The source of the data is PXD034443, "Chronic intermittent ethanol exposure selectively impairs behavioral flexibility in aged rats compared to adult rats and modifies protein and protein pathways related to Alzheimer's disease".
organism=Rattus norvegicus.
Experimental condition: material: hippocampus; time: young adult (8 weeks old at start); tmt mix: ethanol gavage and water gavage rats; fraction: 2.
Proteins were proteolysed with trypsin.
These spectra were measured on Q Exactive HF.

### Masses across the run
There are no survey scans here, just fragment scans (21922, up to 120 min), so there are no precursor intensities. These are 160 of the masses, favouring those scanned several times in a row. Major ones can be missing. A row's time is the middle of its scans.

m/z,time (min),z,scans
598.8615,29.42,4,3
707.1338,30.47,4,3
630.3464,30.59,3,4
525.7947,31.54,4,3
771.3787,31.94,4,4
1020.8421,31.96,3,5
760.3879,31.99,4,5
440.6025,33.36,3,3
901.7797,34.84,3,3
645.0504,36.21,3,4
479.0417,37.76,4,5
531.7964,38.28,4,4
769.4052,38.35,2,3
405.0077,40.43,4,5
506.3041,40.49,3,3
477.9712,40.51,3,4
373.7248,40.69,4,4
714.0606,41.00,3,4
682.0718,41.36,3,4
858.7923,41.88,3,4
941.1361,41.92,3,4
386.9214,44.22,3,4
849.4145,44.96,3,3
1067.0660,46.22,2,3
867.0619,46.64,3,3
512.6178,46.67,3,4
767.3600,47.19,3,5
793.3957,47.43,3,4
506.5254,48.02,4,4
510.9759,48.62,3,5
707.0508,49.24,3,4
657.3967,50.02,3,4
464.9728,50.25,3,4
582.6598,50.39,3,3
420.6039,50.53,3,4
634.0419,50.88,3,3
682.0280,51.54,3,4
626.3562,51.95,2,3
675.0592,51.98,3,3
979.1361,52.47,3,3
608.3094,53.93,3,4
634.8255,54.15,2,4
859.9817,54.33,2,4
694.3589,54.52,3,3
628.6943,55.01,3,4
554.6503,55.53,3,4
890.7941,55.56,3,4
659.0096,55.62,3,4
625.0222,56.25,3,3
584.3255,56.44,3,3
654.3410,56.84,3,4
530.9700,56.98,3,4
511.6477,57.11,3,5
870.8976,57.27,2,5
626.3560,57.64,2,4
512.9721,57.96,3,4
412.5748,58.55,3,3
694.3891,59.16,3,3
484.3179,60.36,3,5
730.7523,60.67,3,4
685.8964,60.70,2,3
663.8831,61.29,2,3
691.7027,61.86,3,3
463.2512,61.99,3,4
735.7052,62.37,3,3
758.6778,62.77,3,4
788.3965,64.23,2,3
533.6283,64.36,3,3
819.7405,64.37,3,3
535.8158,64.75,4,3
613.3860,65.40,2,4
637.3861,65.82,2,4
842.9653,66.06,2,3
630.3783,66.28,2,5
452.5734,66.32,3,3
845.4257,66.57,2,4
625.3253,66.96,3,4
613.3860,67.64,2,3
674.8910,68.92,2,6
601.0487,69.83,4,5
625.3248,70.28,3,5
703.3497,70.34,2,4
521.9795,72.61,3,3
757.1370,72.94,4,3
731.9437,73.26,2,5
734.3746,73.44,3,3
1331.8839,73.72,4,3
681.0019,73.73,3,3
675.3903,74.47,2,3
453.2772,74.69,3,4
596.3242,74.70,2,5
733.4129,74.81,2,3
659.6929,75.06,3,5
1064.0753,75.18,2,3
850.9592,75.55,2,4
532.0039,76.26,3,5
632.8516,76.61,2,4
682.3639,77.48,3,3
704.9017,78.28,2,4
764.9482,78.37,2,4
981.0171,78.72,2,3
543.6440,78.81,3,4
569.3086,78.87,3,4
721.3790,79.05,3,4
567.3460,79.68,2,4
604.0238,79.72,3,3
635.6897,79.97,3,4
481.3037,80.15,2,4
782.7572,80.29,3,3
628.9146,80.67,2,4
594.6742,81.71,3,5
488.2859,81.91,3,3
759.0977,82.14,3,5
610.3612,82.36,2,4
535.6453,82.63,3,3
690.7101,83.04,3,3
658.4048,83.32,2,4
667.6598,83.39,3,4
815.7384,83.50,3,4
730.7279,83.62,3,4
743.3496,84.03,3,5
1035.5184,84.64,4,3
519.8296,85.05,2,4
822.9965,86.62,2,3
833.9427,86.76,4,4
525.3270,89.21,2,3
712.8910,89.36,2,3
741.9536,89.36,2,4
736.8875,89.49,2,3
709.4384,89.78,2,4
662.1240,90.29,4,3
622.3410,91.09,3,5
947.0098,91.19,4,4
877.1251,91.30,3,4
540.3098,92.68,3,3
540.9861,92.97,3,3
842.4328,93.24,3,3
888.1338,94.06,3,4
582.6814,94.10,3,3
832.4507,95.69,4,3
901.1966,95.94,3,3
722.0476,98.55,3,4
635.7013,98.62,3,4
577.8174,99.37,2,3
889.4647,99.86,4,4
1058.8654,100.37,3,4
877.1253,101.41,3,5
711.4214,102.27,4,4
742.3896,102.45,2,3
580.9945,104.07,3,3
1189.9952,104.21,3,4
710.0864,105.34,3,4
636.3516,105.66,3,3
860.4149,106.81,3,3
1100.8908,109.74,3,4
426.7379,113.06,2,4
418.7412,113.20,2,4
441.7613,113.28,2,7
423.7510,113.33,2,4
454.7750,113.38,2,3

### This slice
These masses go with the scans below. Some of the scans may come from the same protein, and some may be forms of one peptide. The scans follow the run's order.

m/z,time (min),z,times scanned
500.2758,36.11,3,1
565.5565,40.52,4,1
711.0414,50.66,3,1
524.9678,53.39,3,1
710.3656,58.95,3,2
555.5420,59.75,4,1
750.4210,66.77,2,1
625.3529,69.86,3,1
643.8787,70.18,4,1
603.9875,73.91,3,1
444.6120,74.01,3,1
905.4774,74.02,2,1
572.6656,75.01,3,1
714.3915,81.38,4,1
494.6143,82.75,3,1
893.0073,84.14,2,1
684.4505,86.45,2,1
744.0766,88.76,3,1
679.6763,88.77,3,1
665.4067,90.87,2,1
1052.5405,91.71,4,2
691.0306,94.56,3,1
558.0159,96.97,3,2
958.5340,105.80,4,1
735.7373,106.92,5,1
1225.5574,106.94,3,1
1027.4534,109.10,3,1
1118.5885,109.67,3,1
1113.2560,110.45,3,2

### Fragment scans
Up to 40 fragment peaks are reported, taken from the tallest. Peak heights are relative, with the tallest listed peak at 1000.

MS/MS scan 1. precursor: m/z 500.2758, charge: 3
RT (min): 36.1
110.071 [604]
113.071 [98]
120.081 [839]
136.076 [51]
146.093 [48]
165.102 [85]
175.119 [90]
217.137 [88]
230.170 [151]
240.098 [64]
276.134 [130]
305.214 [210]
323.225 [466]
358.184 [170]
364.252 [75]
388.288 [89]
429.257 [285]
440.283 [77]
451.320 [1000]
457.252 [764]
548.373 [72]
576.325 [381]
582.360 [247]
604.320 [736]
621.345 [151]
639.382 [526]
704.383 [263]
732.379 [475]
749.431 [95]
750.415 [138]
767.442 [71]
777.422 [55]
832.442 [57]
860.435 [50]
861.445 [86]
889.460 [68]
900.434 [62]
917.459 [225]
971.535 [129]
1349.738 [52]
Best match: RNSVFQQGMK[TMTpro]
Match confidence: high
Competing matches: none close
Peaks accounted for: y1 451.320, y2 582.360, y3 639.382, y4 767.442, b3 358.184, b4 457.252, b5 604.320, b6 732.379, b7 860.435, b8 917.459, y4-H2O 749.431, y4-NH3 750.415, b8-NH3 900.434, a4 429.257, a5 576.325, a6 704.383, a7 832.442, a8 889.460, internal FQ 276.134, F immonium 120.081, cleaved tag 305.214

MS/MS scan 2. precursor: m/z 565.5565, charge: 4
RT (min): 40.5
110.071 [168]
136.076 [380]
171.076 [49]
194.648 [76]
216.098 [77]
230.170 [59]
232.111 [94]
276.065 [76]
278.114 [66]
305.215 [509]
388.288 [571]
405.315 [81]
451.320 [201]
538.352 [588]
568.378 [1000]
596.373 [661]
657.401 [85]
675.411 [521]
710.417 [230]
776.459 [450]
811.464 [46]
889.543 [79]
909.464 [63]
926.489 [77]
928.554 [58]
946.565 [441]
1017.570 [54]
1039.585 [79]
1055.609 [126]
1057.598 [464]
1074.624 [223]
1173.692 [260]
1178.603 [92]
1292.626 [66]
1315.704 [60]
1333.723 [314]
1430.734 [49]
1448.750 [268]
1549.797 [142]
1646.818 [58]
Best match: [TMTpro]-KYNTDC[Carbamidomethyl]VQGLTHSK[TMTpro]
Match confidence: fairly high
Competing matches: none close
Peaks accounted for: y1 451.320, y2 538.352, y3 675.411, y4 776.459, y5 889.543, y6 946.565, y7 1074.624, y8 1173.692, y9 1333.723, y10 1448.750, y11 1549.797, b2 596.373, b3 710.417, b4 811.464, b5 926.489, y3-H2O 657.401, y6-H2O 928.554, y7-NH3 1057.598, y9-H2O 1315.704, y10-H2O 1430.734, y12-NH3 1646.818, b5-NH3 909.464, a1 405.315, a2 568.378, internal NT 216.098, internal DC[Carbamidomethyl] 276.065, internal YN 278.114, H immonium 110.071, Y immonium 136.076, cleaved tag 305.215

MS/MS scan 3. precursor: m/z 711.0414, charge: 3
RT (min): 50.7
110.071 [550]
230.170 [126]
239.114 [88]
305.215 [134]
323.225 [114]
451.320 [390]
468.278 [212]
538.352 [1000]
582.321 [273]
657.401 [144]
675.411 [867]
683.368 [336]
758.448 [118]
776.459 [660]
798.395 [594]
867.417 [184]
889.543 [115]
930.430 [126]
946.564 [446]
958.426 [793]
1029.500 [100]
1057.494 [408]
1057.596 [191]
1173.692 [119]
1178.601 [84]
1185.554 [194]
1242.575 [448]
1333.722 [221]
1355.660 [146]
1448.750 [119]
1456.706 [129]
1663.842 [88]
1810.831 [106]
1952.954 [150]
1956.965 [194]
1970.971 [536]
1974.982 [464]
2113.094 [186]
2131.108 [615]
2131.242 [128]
Relative to scan 2, the neutral mass is about 128.09 Da lighter. Shared peaks include that scan's y2, y3, y4, y5, y6, y8, y9 and y10. Moved by the same mass: scan 2's b2 to 468.278 (b1 here), b3 to 582.321 (b2 here), b4 to 683.368 (b3 here), b5 to 798.395 (b4 here).
Best match: [TMTpro]-YNTDC[Carbamidomethyl]VQGLTHSK[TMTpro]
Match confidence: high
Competing matches: none close
Peaks accounted for: y1 451.320, y2 538.352, y3 675.411, y4 776.459, y5 889.543, y6 946.564, y8 1173.692, y9 1333.722, y10 1448.750, y12 1663.842, b1 468.278, b2 582.321, b3 683.368, b4 798.395, b5 958.426, b6 1057.494, b7 1185.554, b8 1242.575, b9 1355.660, b10 1456.706, y3-H2O 657.401, y4-H2O 758.448, y7-NH3 1057.596, a5 930.430, a6 1029.500, parent 2131.108, internal TH 239.114, H immonium 110.071, cleaved tag 305.215

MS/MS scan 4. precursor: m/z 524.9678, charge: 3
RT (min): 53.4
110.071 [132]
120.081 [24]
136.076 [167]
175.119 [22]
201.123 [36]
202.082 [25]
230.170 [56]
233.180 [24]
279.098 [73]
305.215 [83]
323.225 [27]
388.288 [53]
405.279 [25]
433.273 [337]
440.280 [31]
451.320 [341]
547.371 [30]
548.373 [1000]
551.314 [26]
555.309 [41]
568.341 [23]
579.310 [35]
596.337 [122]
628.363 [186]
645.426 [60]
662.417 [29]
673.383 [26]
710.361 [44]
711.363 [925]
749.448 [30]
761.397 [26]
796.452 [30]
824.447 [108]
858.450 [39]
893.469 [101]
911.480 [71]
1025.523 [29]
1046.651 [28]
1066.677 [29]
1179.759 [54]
Best match: [TMTpro]-QYDISNPK[TMTpro]
Match confidence: high
Competing matches: none close
Peaks accounted for: y1 451.320, y2 548.373, y3 662.417, y4 749.448, b1 433.273, b2 596.337, b3 711.363, b4 824.447, b5 911.480, b6 1025.523, b2-NH3 579.310, b5-H2O 893.469, a1 405.279, a2 568.341, a4 796.452, internal IS 201.123, internal SN 202.082, internal YD 279.098, Y immonium 136.076, cleaved tag 305.215

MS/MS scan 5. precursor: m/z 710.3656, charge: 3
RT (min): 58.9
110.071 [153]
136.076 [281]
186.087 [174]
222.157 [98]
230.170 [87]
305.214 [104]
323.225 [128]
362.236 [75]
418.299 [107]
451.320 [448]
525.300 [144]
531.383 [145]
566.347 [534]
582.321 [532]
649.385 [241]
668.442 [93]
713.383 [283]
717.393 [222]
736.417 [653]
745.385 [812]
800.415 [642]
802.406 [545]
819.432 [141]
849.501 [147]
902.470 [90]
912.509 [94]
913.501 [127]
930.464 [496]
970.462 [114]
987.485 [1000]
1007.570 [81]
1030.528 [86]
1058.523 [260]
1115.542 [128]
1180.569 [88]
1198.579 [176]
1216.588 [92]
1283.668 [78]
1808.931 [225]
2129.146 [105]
Best match: [TMTpro]-GYGYGQGAGTLSM[Oxidation]DK[TMTpro]
Match confidence: high
Competing matches: none close
Peaks accounted for: y1 451.320, y2 566.347, y3 713.383, y4 800.415, y5 913.501, b1 362.236, b2 525.300, b3 582.321, b4 745.385, b5 802.406, b6 930.464, b7 987.485, b8 1058.523, b9 1115.542, b10 1216.588, y3-CH4SO 649.385, y4-CH4SO 736.417, y5-CH4SO 849.501, y7-CH4SO 1007.570, b7-NH3 970.462, b10-H2O 1198.579, a4 717.393, a6 902.470, a8 1030.528, internal GQ 186.087, Y immonium 136.076, cleaved tag 305.214

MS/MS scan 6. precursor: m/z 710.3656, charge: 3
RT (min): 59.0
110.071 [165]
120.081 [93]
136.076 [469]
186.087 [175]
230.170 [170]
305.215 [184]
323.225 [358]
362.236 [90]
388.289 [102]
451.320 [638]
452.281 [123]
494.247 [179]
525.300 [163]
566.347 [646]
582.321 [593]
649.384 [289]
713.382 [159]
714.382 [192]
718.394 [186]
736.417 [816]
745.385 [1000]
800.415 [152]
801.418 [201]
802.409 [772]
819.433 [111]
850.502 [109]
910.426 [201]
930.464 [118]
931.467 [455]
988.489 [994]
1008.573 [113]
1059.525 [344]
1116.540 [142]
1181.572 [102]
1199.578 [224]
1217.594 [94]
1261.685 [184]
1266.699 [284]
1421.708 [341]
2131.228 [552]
The same precursor as scan 5 and at about the same time. The peaks in common include that scan's b3, b4, b5, b6, y1, y2, y3 and y4.
Best match: [TMTpro]-GYGYGQGAGTLSM[Oxidation]DK[TMTpro]
Match confidence: high
Competing matches: none close
Peaks accounted for: y1 451.320, y2 566.347, y3 713.382, y4 800.415, b1 362.236, b2 525.300, b3 582.321, b4 745.385, b5 802.409, b6 930.464, y3-CH4SO 649.384, y4-CH4SO 736.417, internal GQ 186.087, Y immonium 136.076, cleaved tag 305.215

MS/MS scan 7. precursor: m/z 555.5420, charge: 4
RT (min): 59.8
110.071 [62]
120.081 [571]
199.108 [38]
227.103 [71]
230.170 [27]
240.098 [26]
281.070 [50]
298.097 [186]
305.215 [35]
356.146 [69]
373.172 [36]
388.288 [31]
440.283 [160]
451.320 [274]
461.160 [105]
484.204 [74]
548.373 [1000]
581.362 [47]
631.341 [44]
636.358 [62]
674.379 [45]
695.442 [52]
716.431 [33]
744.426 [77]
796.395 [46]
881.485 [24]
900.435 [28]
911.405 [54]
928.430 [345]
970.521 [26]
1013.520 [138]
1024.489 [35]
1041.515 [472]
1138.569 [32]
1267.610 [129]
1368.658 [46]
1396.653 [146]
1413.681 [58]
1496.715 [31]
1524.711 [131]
Best match: [TMTpro]-C[Carbamidomethyl]HYYLPEEQFPK[TMTpro]
Match confidence: high
Competing matches: none close
Peaks accounted for: y1 451.320, y2 548.373, y3 695.442, b4 928.430, b5 1041.515, b6 1138.569, b7 1267.610, b8 1396.653, b9 1524.711, a4 900.435, a5 1013.520, a8 1368.658, a9 1496.715, internal PE-CO 199.108, internal PE 227.103, internal PEE 356.146, internal PEEQ 484.204, H immonium 110.071, F immonium 120.081, cleaved tag 305.215

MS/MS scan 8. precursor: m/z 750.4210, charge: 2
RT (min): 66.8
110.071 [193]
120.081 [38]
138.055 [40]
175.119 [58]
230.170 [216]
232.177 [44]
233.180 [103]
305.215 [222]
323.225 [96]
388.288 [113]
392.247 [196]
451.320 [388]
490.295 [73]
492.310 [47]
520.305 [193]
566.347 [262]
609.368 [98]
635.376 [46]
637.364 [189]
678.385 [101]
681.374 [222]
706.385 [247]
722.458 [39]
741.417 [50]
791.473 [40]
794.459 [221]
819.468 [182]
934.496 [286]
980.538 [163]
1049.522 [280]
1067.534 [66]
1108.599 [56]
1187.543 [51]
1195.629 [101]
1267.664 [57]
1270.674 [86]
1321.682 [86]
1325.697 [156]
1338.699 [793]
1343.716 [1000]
Best match: [TMTpro]-SQWLDDK[TMTpro]
Match confidence: high
Competing matches: none close
Peaks accounted for: y1 451.320, y2 566.347, y3 681.374, y4 794.459, y5 980.538, y6 1108.599, b1 392.247, b2 520.305, b3 706.385, b4 819.468, b5 934.496, b6 1049.522, a2 492.310, a3 678.385, a4 791.473, parent-H2O++ 741.417, cleaved tag 305.215

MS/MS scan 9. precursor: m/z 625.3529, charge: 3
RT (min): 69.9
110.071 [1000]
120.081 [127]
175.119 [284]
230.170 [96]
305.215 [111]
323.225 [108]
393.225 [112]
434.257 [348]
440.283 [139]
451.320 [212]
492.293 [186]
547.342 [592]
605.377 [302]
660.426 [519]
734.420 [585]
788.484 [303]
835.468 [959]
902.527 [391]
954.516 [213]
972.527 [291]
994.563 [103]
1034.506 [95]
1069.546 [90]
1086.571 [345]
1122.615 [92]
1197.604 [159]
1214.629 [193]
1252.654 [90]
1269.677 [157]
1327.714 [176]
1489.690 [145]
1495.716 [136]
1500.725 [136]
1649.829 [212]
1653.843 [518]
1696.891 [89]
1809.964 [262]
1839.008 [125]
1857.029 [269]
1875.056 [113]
Best match: [TMTpro]-EILQNHTEIVFAR
Match confidence: high
Competing matches: none close
Peaks accounted for: y1 175.119, y3 393.225, y4 492.293, y5 605.377, y6 734.420, y7 835.468, y8 972.527, y9 1086.571, y10 1214.629, y11 1327.714, b1 434.257, b2 547.342, b3 660.426, b4 788.484, b5 902.527, b8 1269.677, y8-H2O 954.516, y9-NH3 1069.546, y10-NH3 1197.604, b7-H2O 1122.615, b8-NH3 1252.654, H immonium 110.071, F immonium 120.081, cleaved tag 305.215

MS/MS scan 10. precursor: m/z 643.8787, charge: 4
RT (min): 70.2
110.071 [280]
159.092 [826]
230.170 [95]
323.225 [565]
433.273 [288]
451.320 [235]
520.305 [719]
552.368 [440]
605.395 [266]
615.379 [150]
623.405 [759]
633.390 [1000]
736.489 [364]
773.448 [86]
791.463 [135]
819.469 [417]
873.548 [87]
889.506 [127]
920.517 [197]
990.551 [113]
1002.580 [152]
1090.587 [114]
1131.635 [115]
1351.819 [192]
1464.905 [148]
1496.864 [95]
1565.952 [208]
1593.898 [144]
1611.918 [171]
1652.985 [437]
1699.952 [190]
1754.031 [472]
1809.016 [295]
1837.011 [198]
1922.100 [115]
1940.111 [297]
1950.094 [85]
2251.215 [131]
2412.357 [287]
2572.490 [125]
Best match: none found

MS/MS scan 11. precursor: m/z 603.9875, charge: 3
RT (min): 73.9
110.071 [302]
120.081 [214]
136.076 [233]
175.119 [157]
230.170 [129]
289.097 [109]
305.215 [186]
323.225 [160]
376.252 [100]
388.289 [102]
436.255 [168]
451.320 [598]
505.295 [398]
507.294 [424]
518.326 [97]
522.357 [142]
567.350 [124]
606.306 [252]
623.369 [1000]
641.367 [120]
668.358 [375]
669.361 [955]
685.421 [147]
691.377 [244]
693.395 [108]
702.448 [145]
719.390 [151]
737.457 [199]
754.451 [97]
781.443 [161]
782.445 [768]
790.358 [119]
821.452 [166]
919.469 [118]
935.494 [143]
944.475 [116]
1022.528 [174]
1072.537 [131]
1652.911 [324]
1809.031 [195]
Best match: [TMTpro]-MAPSPSNGAELLYR
Match confidence: high
Competing matches: none close
Peaks accounted for: y1 175.119, y5 693.395, y7 821.452, y8 935.494, y9 1022.528, b1 436.255, b2 507.294, b4 691.377, Y immonium 136.076, cleaved tag 305.215

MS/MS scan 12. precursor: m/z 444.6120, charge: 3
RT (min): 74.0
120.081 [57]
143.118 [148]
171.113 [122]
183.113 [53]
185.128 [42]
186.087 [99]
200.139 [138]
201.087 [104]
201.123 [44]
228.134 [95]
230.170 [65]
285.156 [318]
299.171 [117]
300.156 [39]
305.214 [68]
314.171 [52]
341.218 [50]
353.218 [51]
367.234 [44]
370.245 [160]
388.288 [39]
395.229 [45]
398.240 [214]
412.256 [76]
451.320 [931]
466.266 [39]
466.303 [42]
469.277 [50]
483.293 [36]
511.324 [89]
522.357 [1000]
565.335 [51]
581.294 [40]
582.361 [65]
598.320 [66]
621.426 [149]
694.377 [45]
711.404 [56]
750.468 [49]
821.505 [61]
Best match: VANIIAEVAK[TMTpro]
Match confidence: high
Competing matches: none close
Peaks accounted for: y1 451.320, y2 522.357, y3 621.426, y4 750.468, y5 821.505, b2 171.113, b3 285.156, b4 398.240, b5 511.324, b6 582.361, b7 711.404, b6-NH3 565.335, b7-NH3 694.377, a2 143.118, a4 370.245, internal IA 185.128, internal AN 186.087, internal NI-CO 200.139, internal AE 201.087, internal NI 228.134, internal ANI 299.171, internal AEV 300.156, internal IAE 314.171, internal NII 341.218, internal ANII 412.256, cleaved tag 305.214

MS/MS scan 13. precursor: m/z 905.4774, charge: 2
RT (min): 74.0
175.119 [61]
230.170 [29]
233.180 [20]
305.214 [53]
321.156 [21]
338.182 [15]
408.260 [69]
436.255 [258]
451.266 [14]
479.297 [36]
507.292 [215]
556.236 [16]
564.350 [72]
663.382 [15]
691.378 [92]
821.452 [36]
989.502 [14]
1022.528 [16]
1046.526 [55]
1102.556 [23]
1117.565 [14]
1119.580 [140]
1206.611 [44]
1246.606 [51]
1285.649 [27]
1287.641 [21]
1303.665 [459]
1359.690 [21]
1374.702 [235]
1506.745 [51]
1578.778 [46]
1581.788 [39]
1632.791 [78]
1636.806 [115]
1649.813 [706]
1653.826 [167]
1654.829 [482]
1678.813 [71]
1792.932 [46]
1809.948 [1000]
The same neutral mass as scan 11, at another charge and at about the same time. Shared peaks include scan 11's b1, b2, b4, y1, y7 and y9.
Best match: [TMTpro]-MAPSPSNGAELLYR
Match confidence: high
Competing matches: none close
Peaks accounted for: y1 175.119, y2 338.182, y3 451.266, y4 564.350, y7 821.452, y9 1022.528, y10 1119.580, y11 1206.611, y12 1303.665, y13 1374.702, b1 436.255, b2 507.292, b4 691.378, b7 989.502, b8 1046.526, b9 1117.565, b10 1246.606, b11 1359.690, y2-NH3 321.156, y10-NH3 1102.556, y12-H2O 1285.649, a1 408.260, a2 479.297, a4 663.382, parent 1809.948, internal PSNGAE 556.236, cleaved tag 305.214

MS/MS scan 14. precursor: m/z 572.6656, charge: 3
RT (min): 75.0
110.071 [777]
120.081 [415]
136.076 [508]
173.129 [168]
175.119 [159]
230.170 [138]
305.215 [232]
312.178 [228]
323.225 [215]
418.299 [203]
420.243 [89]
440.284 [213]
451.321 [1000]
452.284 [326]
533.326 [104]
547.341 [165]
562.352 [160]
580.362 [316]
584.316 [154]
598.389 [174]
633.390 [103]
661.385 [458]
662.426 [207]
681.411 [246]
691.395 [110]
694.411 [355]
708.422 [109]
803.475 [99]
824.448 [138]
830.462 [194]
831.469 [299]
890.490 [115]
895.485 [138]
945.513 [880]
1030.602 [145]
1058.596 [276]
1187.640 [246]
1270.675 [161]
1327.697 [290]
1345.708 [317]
Best match: [TMTpro]-DLQYALQEK[TMTpro]
Match confidence: high
Competing matches: none close
Peaks accounted for: y1 451.321, y2 580.362, y3 708.422, b1 420.243, b2 533.326, b3 661.385, b4 824.448, b5 895.485, y2-H2O 562.352, y3-NH3 691.395, a3 633.390, Y immonium 136.076, cleaved tag 305.215

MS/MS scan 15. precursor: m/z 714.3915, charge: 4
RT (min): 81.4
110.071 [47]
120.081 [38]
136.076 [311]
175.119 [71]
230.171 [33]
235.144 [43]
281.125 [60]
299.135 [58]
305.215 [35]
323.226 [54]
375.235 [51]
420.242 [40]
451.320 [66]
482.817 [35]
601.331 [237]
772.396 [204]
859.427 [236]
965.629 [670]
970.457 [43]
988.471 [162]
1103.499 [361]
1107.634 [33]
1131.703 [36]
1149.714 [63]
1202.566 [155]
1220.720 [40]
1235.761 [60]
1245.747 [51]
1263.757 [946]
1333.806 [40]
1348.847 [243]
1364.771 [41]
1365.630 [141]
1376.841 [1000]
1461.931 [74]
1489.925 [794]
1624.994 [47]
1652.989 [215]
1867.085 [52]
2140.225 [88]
Best match: [TMTpro]-DLK[TMTpro]PSNILYVDESGNPESIR
Match confidence: high
Competing matches: none close
Peaks accounted for: y1 175.119, y3 375.235, y5 601.331, y7 772.396, y8 859.427, y9 988.471, y10 1103.499, y11 1202.566, y12 1365.630, b1 420.242, b3 965.629, b5 1149.714, b6 1263.757, b7 1376.841, b8 1489.925, b9 1652.989, b11 1867.085, y9-H2O 970.457, b5-H2O 1131.703, b6-H2O 1245.747, a6 1235.761, a7 1348.847, a8 1461.931, a9 1624.994, internal PSN-H2O 281.125, internal PSN 299.135, Y immonium 136.076, cleaved tag 305.215

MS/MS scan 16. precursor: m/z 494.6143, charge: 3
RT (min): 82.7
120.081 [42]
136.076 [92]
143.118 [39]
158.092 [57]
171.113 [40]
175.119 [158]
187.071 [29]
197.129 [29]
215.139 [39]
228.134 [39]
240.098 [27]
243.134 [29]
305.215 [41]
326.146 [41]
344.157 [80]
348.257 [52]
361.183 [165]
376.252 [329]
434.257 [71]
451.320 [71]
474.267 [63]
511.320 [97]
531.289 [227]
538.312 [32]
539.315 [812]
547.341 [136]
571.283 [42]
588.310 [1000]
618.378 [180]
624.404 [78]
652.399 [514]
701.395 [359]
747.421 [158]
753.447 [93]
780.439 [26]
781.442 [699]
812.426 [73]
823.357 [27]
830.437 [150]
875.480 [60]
Best match: [TMTpro]-AYLELGGLGER
Match confidence: medium
Competing matches: [TMTpro]-AYIELGGLGER [very low]
Mass alone cannot separate the I and L versions.
Fragments explained for the leading candidate: y1 175.119, y3 361.183, y4 474.267, y5 531.289, y6 588.310, y7 701.395, y8 830.437, b1 376.252, b2 539.315, b3 652.399, b4 781.442, y1-NH3 158.092, y3-NH3 344.157, y6-NH3 571.283, y8-H2O 812.426, a1 348.257, a2 511.320, a3 624.404, a4 753.447, internal LG-CO 143.118, internal LG 171.113, internal GE 187.071, internal LE-CO 215.139, internal LGG 228.134, internal LE 243.134, Y immonium 136.076, cleaved tag 305.215

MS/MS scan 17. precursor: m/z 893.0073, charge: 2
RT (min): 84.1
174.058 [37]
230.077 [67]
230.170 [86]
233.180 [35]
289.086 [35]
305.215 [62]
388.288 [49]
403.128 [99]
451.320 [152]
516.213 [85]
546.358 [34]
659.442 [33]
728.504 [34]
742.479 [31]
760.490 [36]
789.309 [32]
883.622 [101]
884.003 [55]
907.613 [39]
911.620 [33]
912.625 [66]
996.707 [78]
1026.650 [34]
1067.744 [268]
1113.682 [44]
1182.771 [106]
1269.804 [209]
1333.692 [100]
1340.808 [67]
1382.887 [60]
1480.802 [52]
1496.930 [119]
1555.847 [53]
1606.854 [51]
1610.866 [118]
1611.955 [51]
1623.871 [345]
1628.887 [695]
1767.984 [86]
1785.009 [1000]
Best match: [Acetyl]-MDNLSDALK[TMTpro]K[TMTpro]
Match confidence: high
Competing matches: none close
Peaks accounted for: y1 451.320, y2 883.622, y3 996.707, y4 1067.744, y5 1182.771, y6 1269.804, y7 1382.887, y8 1496.930, y9 1611.955, b1 174.058, b2 289.086, b3 403.128, b4 516.213, b7 789.309, parent-H2O++ 884.003, parent 1785.009, cleaved tag 305.215

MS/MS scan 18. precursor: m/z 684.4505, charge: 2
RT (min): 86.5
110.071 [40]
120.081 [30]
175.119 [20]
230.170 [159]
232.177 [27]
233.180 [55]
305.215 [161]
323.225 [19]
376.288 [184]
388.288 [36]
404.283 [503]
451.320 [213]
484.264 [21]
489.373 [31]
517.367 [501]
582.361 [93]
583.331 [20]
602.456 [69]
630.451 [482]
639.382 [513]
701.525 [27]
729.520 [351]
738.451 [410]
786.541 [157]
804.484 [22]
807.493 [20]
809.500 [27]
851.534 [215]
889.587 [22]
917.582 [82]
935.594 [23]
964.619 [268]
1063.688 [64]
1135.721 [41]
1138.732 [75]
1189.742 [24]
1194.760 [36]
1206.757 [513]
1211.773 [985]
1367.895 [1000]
Best match: [TMTpro]-VLIVGMK[TMTpro]
Match confidence: high
Competing matches: none close
Peaks accounted for: y1 451.320, y2 582.361, y3 639.382, y4 738.451, y5 851.534, y6 964.619, b1 404.283, b2 517.367, b3 630.451, b4 729.520, b5 786.541, b6 917.582, a1 376.288, a2 489.373, a3 602.456, a4 701.525, a6 889.587, parent 1367.895, cleaved tag 305.215

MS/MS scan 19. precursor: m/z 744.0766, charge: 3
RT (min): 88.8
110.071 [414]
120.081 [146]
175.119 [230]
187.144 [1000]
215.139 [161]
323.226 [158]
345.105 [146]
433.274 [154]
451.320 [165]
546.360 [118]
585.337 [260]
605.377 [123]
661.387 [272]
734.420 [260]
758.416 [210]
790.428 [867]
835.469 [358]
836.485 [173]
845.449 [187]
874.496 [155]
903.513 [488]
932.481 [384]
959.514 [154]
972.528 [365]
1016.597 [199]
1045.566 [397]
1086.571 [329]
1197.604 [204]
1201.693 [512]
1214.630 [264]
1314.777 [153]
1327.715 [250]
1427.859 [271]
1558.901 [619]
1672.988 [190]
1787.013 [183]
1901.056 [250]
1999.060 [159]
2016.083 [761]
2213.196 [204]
Relative to scan 9, this peptide measures about 356.17 Da heavier. Recurring here: scan 9's y1, y5, y6, y7, y8, y9, y10 and y11. Moved by the same mass: that scan's b1 to 790.428 (b4 here), b2 to 903.513 (b5 here), b3 to 1016.597 (b6 here).
Best match: [TMTpro]-QIDEILQNHTEIVFAR
Match confidence: high
Competing matches: none close
Peaks accounted for: y1 175.119, y5 605.377, y6 734.420, y7 835.469, y8 972.528, y9 1086.571, y10 1214.630, y11 1327.715, b1 433.274, b2 546.360, b3 661.387, b4 790.428, b5 903.513, b6 1016.597, y10-NH3 1197.604, H immonium 110.071, F immonium 120.081

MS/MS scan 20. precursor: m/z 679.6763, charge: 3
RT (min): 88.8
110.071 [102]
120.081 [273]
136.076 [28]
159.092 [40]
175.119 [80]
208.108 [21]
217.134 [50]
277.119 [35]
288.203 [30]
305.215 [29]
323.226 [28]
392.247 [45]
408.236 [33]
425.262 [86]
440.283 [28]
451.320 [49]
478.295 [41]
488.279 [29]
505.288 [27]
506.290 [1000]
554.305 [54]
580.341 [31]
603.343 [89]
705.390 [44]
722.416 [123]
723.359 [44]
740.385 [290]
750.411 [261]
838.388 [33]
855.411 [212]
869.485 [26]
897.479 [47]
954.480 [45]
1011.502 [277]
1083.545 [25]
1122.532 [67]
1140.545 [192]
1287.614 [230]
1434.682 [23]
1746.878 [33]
Best match: [TMTpro]-SNPFFEGVDWEHIR
Match confidence: high
Competing matches: none close
Peaks accounted for: y1 175.119, y2 288.203, y3 425.262, y4 554.305, y5 740.385, y6 855.411, y7 954.480, y8 1011.502, y9 1140.545, y10 1287.614, y11 1434.682, b1 392.247, b2 506.290, b3 603.343, b4 750.411, b5 897.479, b7 1083.545, y3-NH3 408.236, y5-NH3 723.359, y6-NH3 838.388, y9-H2O 1122.532, b2-H2O 488.279, a2 478.295, a4 722.416, a5 869.485, internal FE 277.119, H immonium 110.071, F immonium 120.081, W immonium 159.092, cleaved tag 305.215

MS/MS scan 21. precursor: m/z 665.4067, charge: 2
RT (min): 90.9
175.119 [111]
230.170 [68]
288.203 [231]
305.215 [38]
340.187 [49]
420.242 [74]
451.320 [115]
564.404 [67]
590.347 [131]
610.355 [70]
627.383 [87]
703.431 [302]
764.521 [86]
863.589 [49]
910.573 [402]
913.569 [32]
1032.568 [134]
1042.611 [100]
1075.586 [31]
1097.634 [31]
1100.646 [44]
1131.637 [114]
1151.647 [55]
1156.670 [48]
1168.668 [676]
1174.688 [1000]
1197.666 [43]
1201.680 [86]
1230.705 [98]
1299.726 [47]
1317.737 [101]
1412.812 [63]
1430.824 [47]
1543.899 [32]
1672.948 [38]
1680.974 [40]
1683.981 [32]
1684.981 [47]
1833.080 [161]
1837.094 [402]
Best match: [TMTpro]-DGLIPLEIR
Match confidence: high
Competing matches: none close
Peaks accounted for: y1 175.119, y2 288.203, y5 627.383, y8 910.573, b1 420.242, b3 590.347, b4 703.431, b6 913.569, b7 1042.611, y5-NH3 610.355, internal PLE 340.187, cleaved tag 305.215

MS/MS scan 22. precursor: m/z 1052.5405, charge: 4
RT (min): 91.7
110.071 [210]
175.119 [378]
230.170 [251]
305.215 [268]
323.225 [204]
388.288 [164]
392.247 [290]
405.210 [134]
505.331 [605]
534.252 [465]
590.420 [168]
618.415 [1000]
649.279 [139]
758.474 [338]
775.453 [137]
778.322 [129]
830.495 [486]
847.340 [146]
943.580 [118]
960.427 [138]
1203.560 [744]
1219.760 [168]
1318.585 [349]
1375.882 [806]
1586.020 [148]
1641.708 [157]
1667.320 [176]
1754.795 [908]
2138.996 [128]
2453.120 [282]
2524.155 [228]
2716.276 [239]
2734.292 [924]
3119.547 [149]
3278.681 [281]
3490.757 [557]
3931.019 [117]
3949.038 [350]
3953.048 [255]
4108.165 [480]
Best match: [TMTpro]-SLIPDIK[TMTpro]PLAGQEAVVDLHADDSRIS[Phospho]EDETER
Match confidence: fairly high
Competing matches: none close
Peaks accounted for: y1 175.119, y3 405.210, y4 534.252, y5 649.279, y6 778.322, b1 392.247, b2 505.331, b3 618.415, b5 830.495, b6 943.580, b7 1375.882, b9 1586.020, y7-H3PO4 847.340, y8-H3PO4 960.427, y10-H3PO4 1203.560, y11-H3PO4 1318.585, y14-H3PO4 1641.708, y15-H3PO4 1754.795, y19-H3PO4 2138.996, y22-H3PO4 2453.120, y23-H3PO4 2524.155, y25-H3PO4 2734.292, a3 590.420, internal PDIK[TMTpro] 758.474, H immonium 110.071, cleaved tag 305.215

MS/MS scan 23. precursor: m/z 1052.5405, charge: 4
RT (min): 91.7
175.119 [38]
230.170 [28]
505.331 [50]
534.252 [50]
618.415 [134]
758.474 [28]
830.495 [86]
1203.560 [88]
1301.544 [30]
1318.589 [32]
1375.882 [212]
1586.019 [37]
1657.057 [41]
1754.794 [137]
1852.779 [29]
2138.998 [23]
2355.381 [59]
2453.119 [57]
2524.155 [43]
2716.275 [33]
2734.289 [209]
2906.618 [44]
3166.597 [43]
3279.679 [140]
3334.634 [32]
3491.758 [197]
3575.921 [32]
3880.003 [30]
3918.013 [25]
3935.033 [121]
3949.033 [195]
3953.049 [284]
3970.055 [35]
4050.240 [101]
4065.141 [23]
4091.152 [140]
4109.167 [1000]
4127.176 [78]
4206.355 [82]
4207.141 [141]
Best match: [TMTpro]-SLIPDIK[TMTpro]PLAGQEAVVDLHADDS[Phospho]RISEDETER
Match confidence: low
Competing matches: [TMTpro]-SLIPDIK[TMTpro]PLAGQEAVVDLHADDSRIS[Phospho]EDETER [low]
Localization is not certain.
Fragments explained for the leading candidate: y1 175.119, y4 534.252, y10 1301.544, y15 1852.779, b2 505.331, b3 618.415, b5 830.495, b7 1375.882, b9 1586.019, b10 1657.057, b17 2355.381, b22 2906.618, y10-H3PO4 1203.560, y11-H3PO4 1318.589, y15-H3PO4 1754.794, y19-H3PO4 2138.998, y22-H3PO4 2453.119, y23-H3PO4 2524.155, y25-H3PO4 2734.289, y26-H3PO4 3166.597, y27-H3PO4 3279.679, y29-H3PO4 3491.758, b28-H3PO4 3575.921, b31-H3PO4 3935.033, parent 4207.141, internal PDIK[TMTpro] 758.474

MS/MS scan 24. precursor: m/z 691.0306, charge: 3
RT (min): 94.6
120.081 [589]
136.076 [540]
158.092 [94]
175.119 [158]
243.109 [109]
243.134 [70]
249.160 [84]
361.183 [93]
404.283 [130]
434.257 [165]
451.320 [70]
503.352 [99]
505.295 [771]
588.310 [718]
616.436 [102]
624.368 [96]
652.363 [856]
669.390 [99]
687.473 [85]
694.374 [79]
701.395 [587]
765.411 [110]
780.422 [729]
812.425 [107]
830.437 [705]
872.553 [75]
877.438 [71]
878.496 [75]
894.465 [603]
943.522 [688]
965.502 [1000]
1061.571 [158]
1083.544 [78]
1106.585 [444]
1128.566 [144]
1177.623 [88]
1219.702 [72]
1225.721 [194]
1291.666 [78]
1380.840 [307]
Best match: [TMTpro]-EAFQNAYLELGGLGER
Match confidence: high
Competing matches: none close
Peaks accounted for: y1 175.119, y3 361.183, y6 588.310, y7 701.395, y8 830.437, y9 943.522, y10 1106.585, y11 1177.623, y12 1291.666, b1 434.257, b2 505.295, b3 652.363, b4 780.422, b5 894.465, b6 965.502, b7 1128.566, y1-NH3 158.092, y8-H2O 812.425, b5-NH3 877.438, a3 624.368, internal QN 243.109, internal LE 243.134, F immonium 120.081, Y immonium 136.076

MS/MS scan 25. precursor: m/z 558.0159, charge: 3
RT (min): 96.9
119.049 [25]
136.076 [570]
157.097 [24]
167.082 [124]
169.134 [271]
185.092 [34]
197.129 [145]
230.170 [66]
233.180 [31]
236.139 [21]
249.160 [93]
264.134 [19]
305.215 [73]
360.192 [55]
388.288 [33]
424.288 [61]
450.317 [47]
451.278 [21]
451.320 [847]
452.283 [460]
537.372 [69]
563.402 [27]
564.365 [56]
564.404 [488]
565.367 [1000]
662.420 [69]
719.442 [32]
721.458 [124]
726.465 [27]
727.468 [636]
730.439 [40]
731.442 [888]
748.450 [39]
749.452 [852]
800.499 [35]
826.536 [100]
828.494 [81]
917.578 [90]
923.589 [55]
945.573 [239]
Best match: [TMTpro]-FLPSPVYLK[TMTpro]
Match confidence: high
Competing matches: none close
Peaks accounted for: y1 451.320, y2 564.404, y3 727.468, y4 826.536, y5 923.589, b1 452.283, b2 565.367, b3 662.420, b4 749.452, b6 945.573, b4-H2O 731.442, b5-H2O 828.494, a1 424.288, a2 537.372, a4 721.458, a6 917.578, internal PS-CO 157.097, internal PS-H2O 167.082, internal PV-CO 169.134, internal PS 185.092, internal PV 197.129, internal PVY 360.192, Y immonium 136.076, cleaved tag 305.215

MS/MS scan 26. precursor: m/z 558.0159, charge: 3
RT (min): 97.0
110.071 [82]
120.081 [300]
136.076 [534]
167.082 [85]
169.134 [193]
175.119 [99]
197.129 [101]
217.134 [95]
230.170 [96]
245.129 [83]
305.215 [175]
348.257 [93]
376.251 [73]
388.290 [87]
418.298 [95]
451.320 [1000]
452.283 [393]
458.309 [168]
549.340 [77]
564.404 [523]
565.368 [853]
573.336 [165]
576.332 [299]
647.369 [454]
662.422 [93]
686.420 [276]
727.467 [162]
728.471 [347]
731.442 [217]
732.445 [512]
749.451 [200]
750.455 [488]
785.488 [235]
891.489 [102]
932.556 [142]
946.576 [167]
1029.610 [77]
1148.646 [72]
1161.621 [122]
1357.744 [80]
Same precursor as scan 25 and at about the same time. Shared peaks include scan 25's b1, b2, b3, b4, y1, y2 and y3.
Best match: [TMTpro]-FLPSPVYLK[TMTpro]
Match confidence: high
Competing matches: none close
Peaks accounted for: y1 451.320, y2 564.404, y3 727.467, b1 452.283, b2 565.368, b3 662.422, b4 749.451, b4-H2O 731.442, internal PV-CO 169.134, internal PV 197.129, F immonium 120.081, Y immonium 136.076, cleaved tag 305.215

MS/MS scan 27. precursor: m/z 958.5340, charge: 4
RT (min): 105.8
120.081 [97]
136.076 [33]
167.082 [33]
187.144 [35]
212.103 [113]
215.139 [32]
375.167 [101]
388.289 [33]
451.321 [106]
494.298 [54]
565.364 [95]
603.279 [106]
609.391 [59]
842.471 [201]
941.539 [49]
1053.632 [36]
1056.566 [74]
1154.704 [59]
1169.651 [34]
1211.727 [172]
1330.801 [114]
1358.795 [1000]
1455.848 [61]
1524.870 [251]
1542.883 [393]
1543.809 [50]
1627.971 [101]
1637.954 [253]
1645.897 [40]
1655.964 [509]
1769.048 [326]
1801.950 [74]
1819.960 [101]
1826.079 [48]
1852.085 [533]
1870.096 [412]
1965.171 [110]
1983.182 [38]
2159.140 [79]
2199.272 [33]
Best match: [TMTpro]-K[TMTpro]SQTTGFPSLITIFSAPNYLDVYNNK[TMTpro]
Match confidence: high
Competing matches: none close
Peaks accounted for: y1 451.321, y2 565.364, y4 842.471, y5 941.539, y6 1056.566, y7 1169.651, y10 1543.809, b5 1154.704, b6 1211.727, b7 1358.795, b8 1455.848, b9 1542.883, b10 1655.964, b11 1769.048, b12 1870.096, b13 1983.182, y16-NH3 2159.140, b9-H2O 1524.870, b10-H2O 1637.954, b12-H2O 1852.085, b13-H2O 1965.171, b15-H2O 2199.272, a7 1330.801, a10 1627.971, internal IT-CO 187.144, internal PN 212.103, internal IT 215.139, internal PNY 375.167, internal PNYLD 603.279, F immonium 120.081, Y immonium 136.076

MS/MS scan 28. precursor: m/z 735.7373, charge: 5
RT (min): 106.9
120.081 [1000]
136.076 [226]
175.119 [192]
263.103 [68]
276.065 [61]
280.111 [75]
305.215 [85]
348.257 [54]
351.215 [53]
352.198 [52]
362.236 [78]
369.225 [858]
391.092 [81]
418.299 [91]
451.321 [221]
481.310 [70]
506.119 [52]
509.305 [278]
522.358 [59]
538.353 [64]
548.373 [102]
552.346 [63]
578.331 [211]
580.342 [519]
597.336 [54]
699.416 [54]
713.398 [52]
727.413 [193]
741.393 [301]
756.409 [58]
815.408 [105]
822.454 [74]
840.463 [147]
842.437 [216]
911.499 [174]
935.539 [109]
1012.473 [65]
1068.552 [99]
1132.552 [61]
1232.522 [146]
Best match: [TMTpro]-GFAFDC[Carbamidomethyl]DDVNFTTDNLC[Carbamidomethyl]FVGLM[Oxidation]SMIDPPR
Match confidence: fairly high
Competing matches: none close
Peaks accounted for: y1 175.119, y3 369.225, y5 597.336, y7 815.408, y10 1132.552, b1 362.236, b2 509.305, b3 580.342, b4 727.413, b5 842.437, b8 1232.522, y3-H2O 351.215, y3-NH3 352.198, y10-CH4SO 1068.552, a2 481.310, a3 552.346, a4 699.416, internal FD 263.103, internal DC[Carbamidomethyl] 276.065, internal DC[Carbamidomethyl]D 391.092, internal DC[Carbamidomethyl]DD 506.119, F immonium 120.081, cleaved tag 305.215

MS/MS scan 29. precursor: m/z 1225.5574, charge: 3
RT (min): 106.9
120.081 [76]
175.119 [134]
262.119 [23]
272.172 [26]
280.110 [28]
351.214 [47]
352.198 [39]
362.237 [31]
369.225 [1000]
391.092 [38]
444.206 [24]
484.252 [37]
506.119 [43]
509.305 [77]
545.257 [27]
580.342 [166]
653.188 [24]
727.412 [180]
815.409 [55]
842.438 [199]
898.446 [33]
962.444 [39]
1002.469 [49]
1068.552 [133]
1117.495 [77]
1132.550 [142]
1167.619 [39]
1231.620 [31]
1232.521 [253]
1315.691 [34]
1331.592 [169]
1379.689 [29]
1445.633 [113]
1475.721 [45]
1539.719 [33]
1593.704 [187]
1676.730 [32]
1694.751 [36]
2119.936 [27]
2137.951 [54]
Same neutral mass as scan 28, in a different charge state and at about the same time. The peaks in common include that scan's b3, b4, b5, b8, y1, y3, y7 and y10.
Best match: [TMTpro]-GFAFDC[Carbamidomethyl]DDVNFTTDNLC[Carbamidomethyl]FVGLM[Oxidation]SMIDPPR
Match confidence: fairly high
Competing matches: none close
Peaks accounted for: y1 175.119, y2 272.172, y3 369.225, y4 484.252, y7 815.409, y8 962.444, y10 1132.550, y11 1231.620, b1 362.237, b2 509.305, b3 580.342, b4 727.412, b5 842.438, b6 1002.469, b7 1117.495, b8 1232.521, b9 1331.592, b10 1445.633, y3-H2O 351.214, y3-NH3 352.198, y8-CH4SO 898.446, y10-CH4SO 1068.552, y11-CH4SO 1167.619, b12-NH3 1676.730, b16-NH3 2119.936, internal NF 262.119, internal DC[Carbamidomethyl]D 391.092, internal TDNL 444.206, internal DC[Carbamidomethyl]DD 506.119, F immonium 120.081

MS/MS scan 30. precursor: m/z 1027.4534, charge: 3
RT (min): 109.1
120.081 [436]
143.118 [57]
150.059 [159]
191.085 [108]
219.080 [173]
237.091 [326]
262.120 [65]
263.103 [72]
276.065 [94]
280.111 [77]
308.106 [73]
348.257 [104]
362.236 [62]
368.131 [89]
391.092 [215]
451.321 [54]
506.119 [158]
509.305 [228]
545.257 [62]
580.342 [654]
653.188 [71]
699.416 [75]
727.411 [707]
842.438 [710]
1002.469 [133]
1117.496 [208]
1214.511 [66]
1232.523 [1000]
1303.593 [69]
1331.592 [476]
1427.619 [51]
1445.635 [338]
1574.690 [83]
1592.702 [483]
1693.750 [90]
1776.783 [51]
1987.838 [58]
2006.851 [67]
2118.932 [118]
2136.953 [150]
Against scan 28, this peptide measures about 594.31 Da lighter. Shared peaks include scan 28's b1, b2, b3, b4, b5 and b8.
Best match: [TMTpro]-GFAFDC[Carbamidomethyl]DDVNFTTDNLC[Carbamidomethyl]FVGLMSM
Match confidence: high
Competing matches: none close
Peaks accounted for: y1 150.059, y2 237.091, y3 368.131, b1 362.236, b2 509.305, b3 580.342, b4 727.411, b5 842.438, b6 1002.469, b7 1117.496, b8 1232.523, b9 1331.592, b10 1445.635, b11 1592.702, b12 1693.750, b16 2136.953, y2-H2O 219.080, b8-H2O 1214.511, b10-H2O 1427.619, b11-H2O 1574.690, b13-H2O 1776.783, b15-NH3 2006.851, b16-H2O 2118.932, a4 699.416, a9 1303.593, internal NF 262.120, internal FD 263.103, internal DC[Carbamidomethyl] 276.065, internal C[Carbamidomethyl]F-CO 280.111, internal C[Carbamidomethyl]F 308.106, internal DC[Carbamidomethyl]D 391.092, internal DC[Carbamidomethyl]DD 506.119, F immonium 120.081

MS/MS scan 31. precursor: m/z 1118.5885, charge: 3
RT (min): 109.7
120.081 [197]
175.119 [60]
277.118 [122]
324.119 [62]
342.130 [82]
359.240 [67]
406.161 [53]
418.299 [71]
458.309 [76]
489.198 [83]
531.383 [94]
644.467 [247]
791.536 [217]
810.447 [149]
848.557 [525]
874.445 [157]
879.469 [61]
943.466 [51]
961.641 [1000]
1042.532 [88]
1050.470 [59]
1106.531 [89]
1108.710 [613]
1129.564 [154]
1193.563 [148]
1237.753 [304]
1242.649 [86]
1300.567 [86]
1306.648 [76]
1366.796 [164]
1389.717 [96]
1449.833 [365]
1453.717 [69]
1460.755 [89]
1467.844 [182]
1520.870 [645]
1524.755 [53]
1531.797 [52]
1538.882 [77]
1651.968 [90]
Best match: [TMTpro]-ILIFGLFEETALAAFLSYC[Carbamidomethyl]P[Oxidation]GM[Oxidation]DVALR
Match confidence: low
Competing matches: none close
Peaks accounted for: y1 175.119, y3 359.240, y4 458.309, y9 1050.470, y11 1300.567, b1 418.299, b2 531.383, b3 644.467, b4 791.536, b5 848.557, b6 961.641, b7 1108.710, b8 1237.753, b9 1366.796, b10 1467.844, b11 1538.882, b12 1651.968, b10-H2O 1449.833, b11-H2O 1520.870, internal FE 277.118, internal FEE 406.161, F immonium 120.081

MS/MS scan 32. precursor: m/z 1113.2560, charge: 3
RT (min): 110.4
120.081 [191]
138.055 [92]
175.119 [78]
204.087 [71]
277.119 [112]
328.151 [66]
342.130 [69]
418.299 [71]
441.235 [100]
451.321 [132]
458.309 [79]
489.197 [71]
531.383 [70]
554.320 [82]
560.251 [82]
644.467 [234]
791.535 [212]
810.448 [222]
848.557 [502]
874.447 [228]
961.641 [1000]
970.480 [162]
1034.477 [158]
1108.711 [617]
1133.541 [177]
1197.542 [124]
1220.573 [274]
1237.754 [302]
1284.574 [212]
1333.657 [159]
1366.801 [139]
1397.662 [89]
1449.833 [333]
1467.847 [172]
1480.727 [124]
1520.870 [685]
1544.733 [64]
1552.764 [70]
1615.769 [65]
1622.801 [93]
Best match: [TMTpro]-ILIFGLFEETALAAFLSYC[Carbamidomethyl]PGM[Oxidation]DVALR
Match confidence: high
Competing matches: none close
Peaks accounted for: y1 175.119, y4 458.309, y8 874.447, y9 1034.477, y10 1197.542, y11 1284.574, y12 1397.662, y13 1544.733, y14 1615.769, b1 418.299, b2 531.383, b3 644.467, b4 791.535, b5 848.557, b6 961.641, b7 1108.711, b8 1237.754, b9 1366.801, b10 1467.847, y8-CH4SO 810.448, y9-CH4SO 970.480, y10-CH4SO 1133.541, y11-CH4SO 1220.573, y12-CH4SO 1333.657, y13-CH4SO 1480.727, y15-CH4SO 1622.801, b10-H2O 1449.833, b11-H2O 1520.870, internal FE 277.119, F immonium 120.081

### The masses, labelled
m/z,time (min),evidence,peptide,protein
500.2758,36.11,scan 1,RNSVFQQGMK[TMTpro],Atp1a3 (or a close relative)
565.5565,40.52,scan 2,[TMTpro]-KYNTDC[Carbamidomethyl]VQGLTHSK[TMTpro],Atp1a3
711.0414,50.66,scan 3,[TMTpro]-YNTDC[Carbamidomethyl]VQGLTHSK[TMTpro],Atp1a3
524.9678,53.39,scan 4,[TMTpro]-QYDISNPK[TMTpro],Selenbp1
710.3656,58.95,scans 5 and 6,[TMTpro]-GYGYGQGAGTLSM[Oxidation]DK[TMTpro],Csrp1
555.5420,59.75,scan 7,[TMTpro]-C[Carbamidomethyl]HYYLPEEQFPK[TMTpro],Atp1a3
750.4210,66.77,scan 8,[TMTpro]-SQWLDDK[TMTpro],Gstm6
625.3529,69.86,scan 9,[TMTpro]-EILQNHTEIVFAR,Atp1a3
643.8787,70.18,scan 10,unlabelled,-
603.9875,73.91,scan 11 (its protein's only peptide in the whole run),[TMTpro]-MAPSPSNGAELLYR,Reep5 (rests on one peptide)
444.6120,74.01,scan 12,VANIIAEVAK[TMTpro],Rap1gds1
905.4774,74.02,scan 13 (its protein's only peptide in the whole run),[TMTpro]-MAPSPSNGAELLYR,Reep5 (rests on one peptide)
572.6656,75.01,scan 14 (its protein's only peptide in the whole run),[TMTpro]-DLQYALQEK[TMTpro],Prkg1 (rests on one peptide)
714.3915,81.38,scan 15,[TMTpro]-DLK[TMTpro]PSNILYVDESGNPESIR,a variant or close relative of Rps6ka1
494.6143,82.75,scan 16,[TMTpro]-AYLELGGLGER (I or L uncertain),Atp1a3 (or a close relative)
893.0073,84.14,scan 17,[Acetyl]-MDNLSDALK[TMTpro]K[TMTpro],Rap1gds1
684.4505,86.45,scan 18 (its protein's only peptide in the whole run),[TMTpro]-VLIVGMK[TMTpro],Sae1 (rests on one peptide)
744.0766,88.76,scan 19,[TMTpro]-QIDEILQNHTEIVFAR,Atp1a3
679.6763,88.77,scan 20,[TMTpro]-SNPFFEGVDWEHIR,Stk38
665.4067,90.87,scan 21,[TMTpro]-DGLIPLEIR,Selenbp1
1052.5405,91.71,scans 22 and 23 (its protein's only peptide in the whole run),[TMTpro]-SLIPDIK[TMTpro]PLAGQEAVVDLHADDSRIS[Phospho]EDETER,Acin1 (rests on one peptide)
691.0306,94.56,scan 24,[TMTpro]-EAFQNAYLELGGLGER,Atp1a3
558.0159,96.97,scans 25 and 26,[TMTpro]-FLPSPVYLK[TMTpro],Gstm6
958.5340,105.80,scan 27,[TMTpro]-K[TMTpro]SQTTGFPSLITIFSAPNYLDVYNNK[TMTpro],Ppp3ca (or a close relative)
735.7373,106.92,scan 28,[TMTpro]-GFAFDC[Carbamidomethyl]DDVNFTTDNLC[Carbamidomethyl]FVGLM[Oxidation]SMIDPPR,Atp1a3
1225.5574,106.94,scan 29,[TMTpro]-GFAFDC[Carbamidomethyl]DDVNFTTDNLC[Carbamidomethyl]FVGLM[Oxidation]SMIDPPR,Atp1a3
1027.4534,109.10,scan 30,[TMTpro]-GFAFDC[Carbamidomethyl]DDVNFTTDNLC[Carbamidomethyl]FVGLMSM,Atp1a3
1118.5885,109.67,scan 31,[TMTpro]-ILIFGLFEETALAAFLSYC[Carbamidomethyl]P[Oxidation]GM[Oxidation]DVALR (uncertain),"Atp1a3, if the peptide is right"
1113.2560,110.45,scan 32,[TMTpro]-ILIFGLFEETALAAFLSYC[Carbamidomethyl]PGM[Oxidation]DVALR,Atp1a3

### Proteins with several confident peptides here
- Scans 1, 2, 3, 7, 9, 16, 19, 24, 28, 29, 30 and 32: 11 peptides of Sodium/potassium-transporting ATPase subunit alpha-3 (Atp1a3, P06687). These scans cover residues 44-57, 526-541, 546-586, 667-682, 931-940 and 943-969 of its 1013 residues. 2 of the peptides could also come from a close relative. Scan 31 may belong here too.
- Scans 4 and 21: 2 peptides of Methanethiol oxidase (Selenbp1, Q8VIF7). These scans cover residues 246-254 and 334-341 of its 472 residues.
- Scans 8, 25 and 26: 2 peptides of Glutathione S-transferase (Gstm6, F7F2N4). These scans cover residues 44-50 and 203-211 of its 218 residues.
- Scans 12 and 17: 2 peptides of Rap1 GTPase-GDP dissociation stimulator 1 (Rap1gds1, A0A0G2K1D2). These scans cover residues 1-10 and 68-77 of its 607 residues.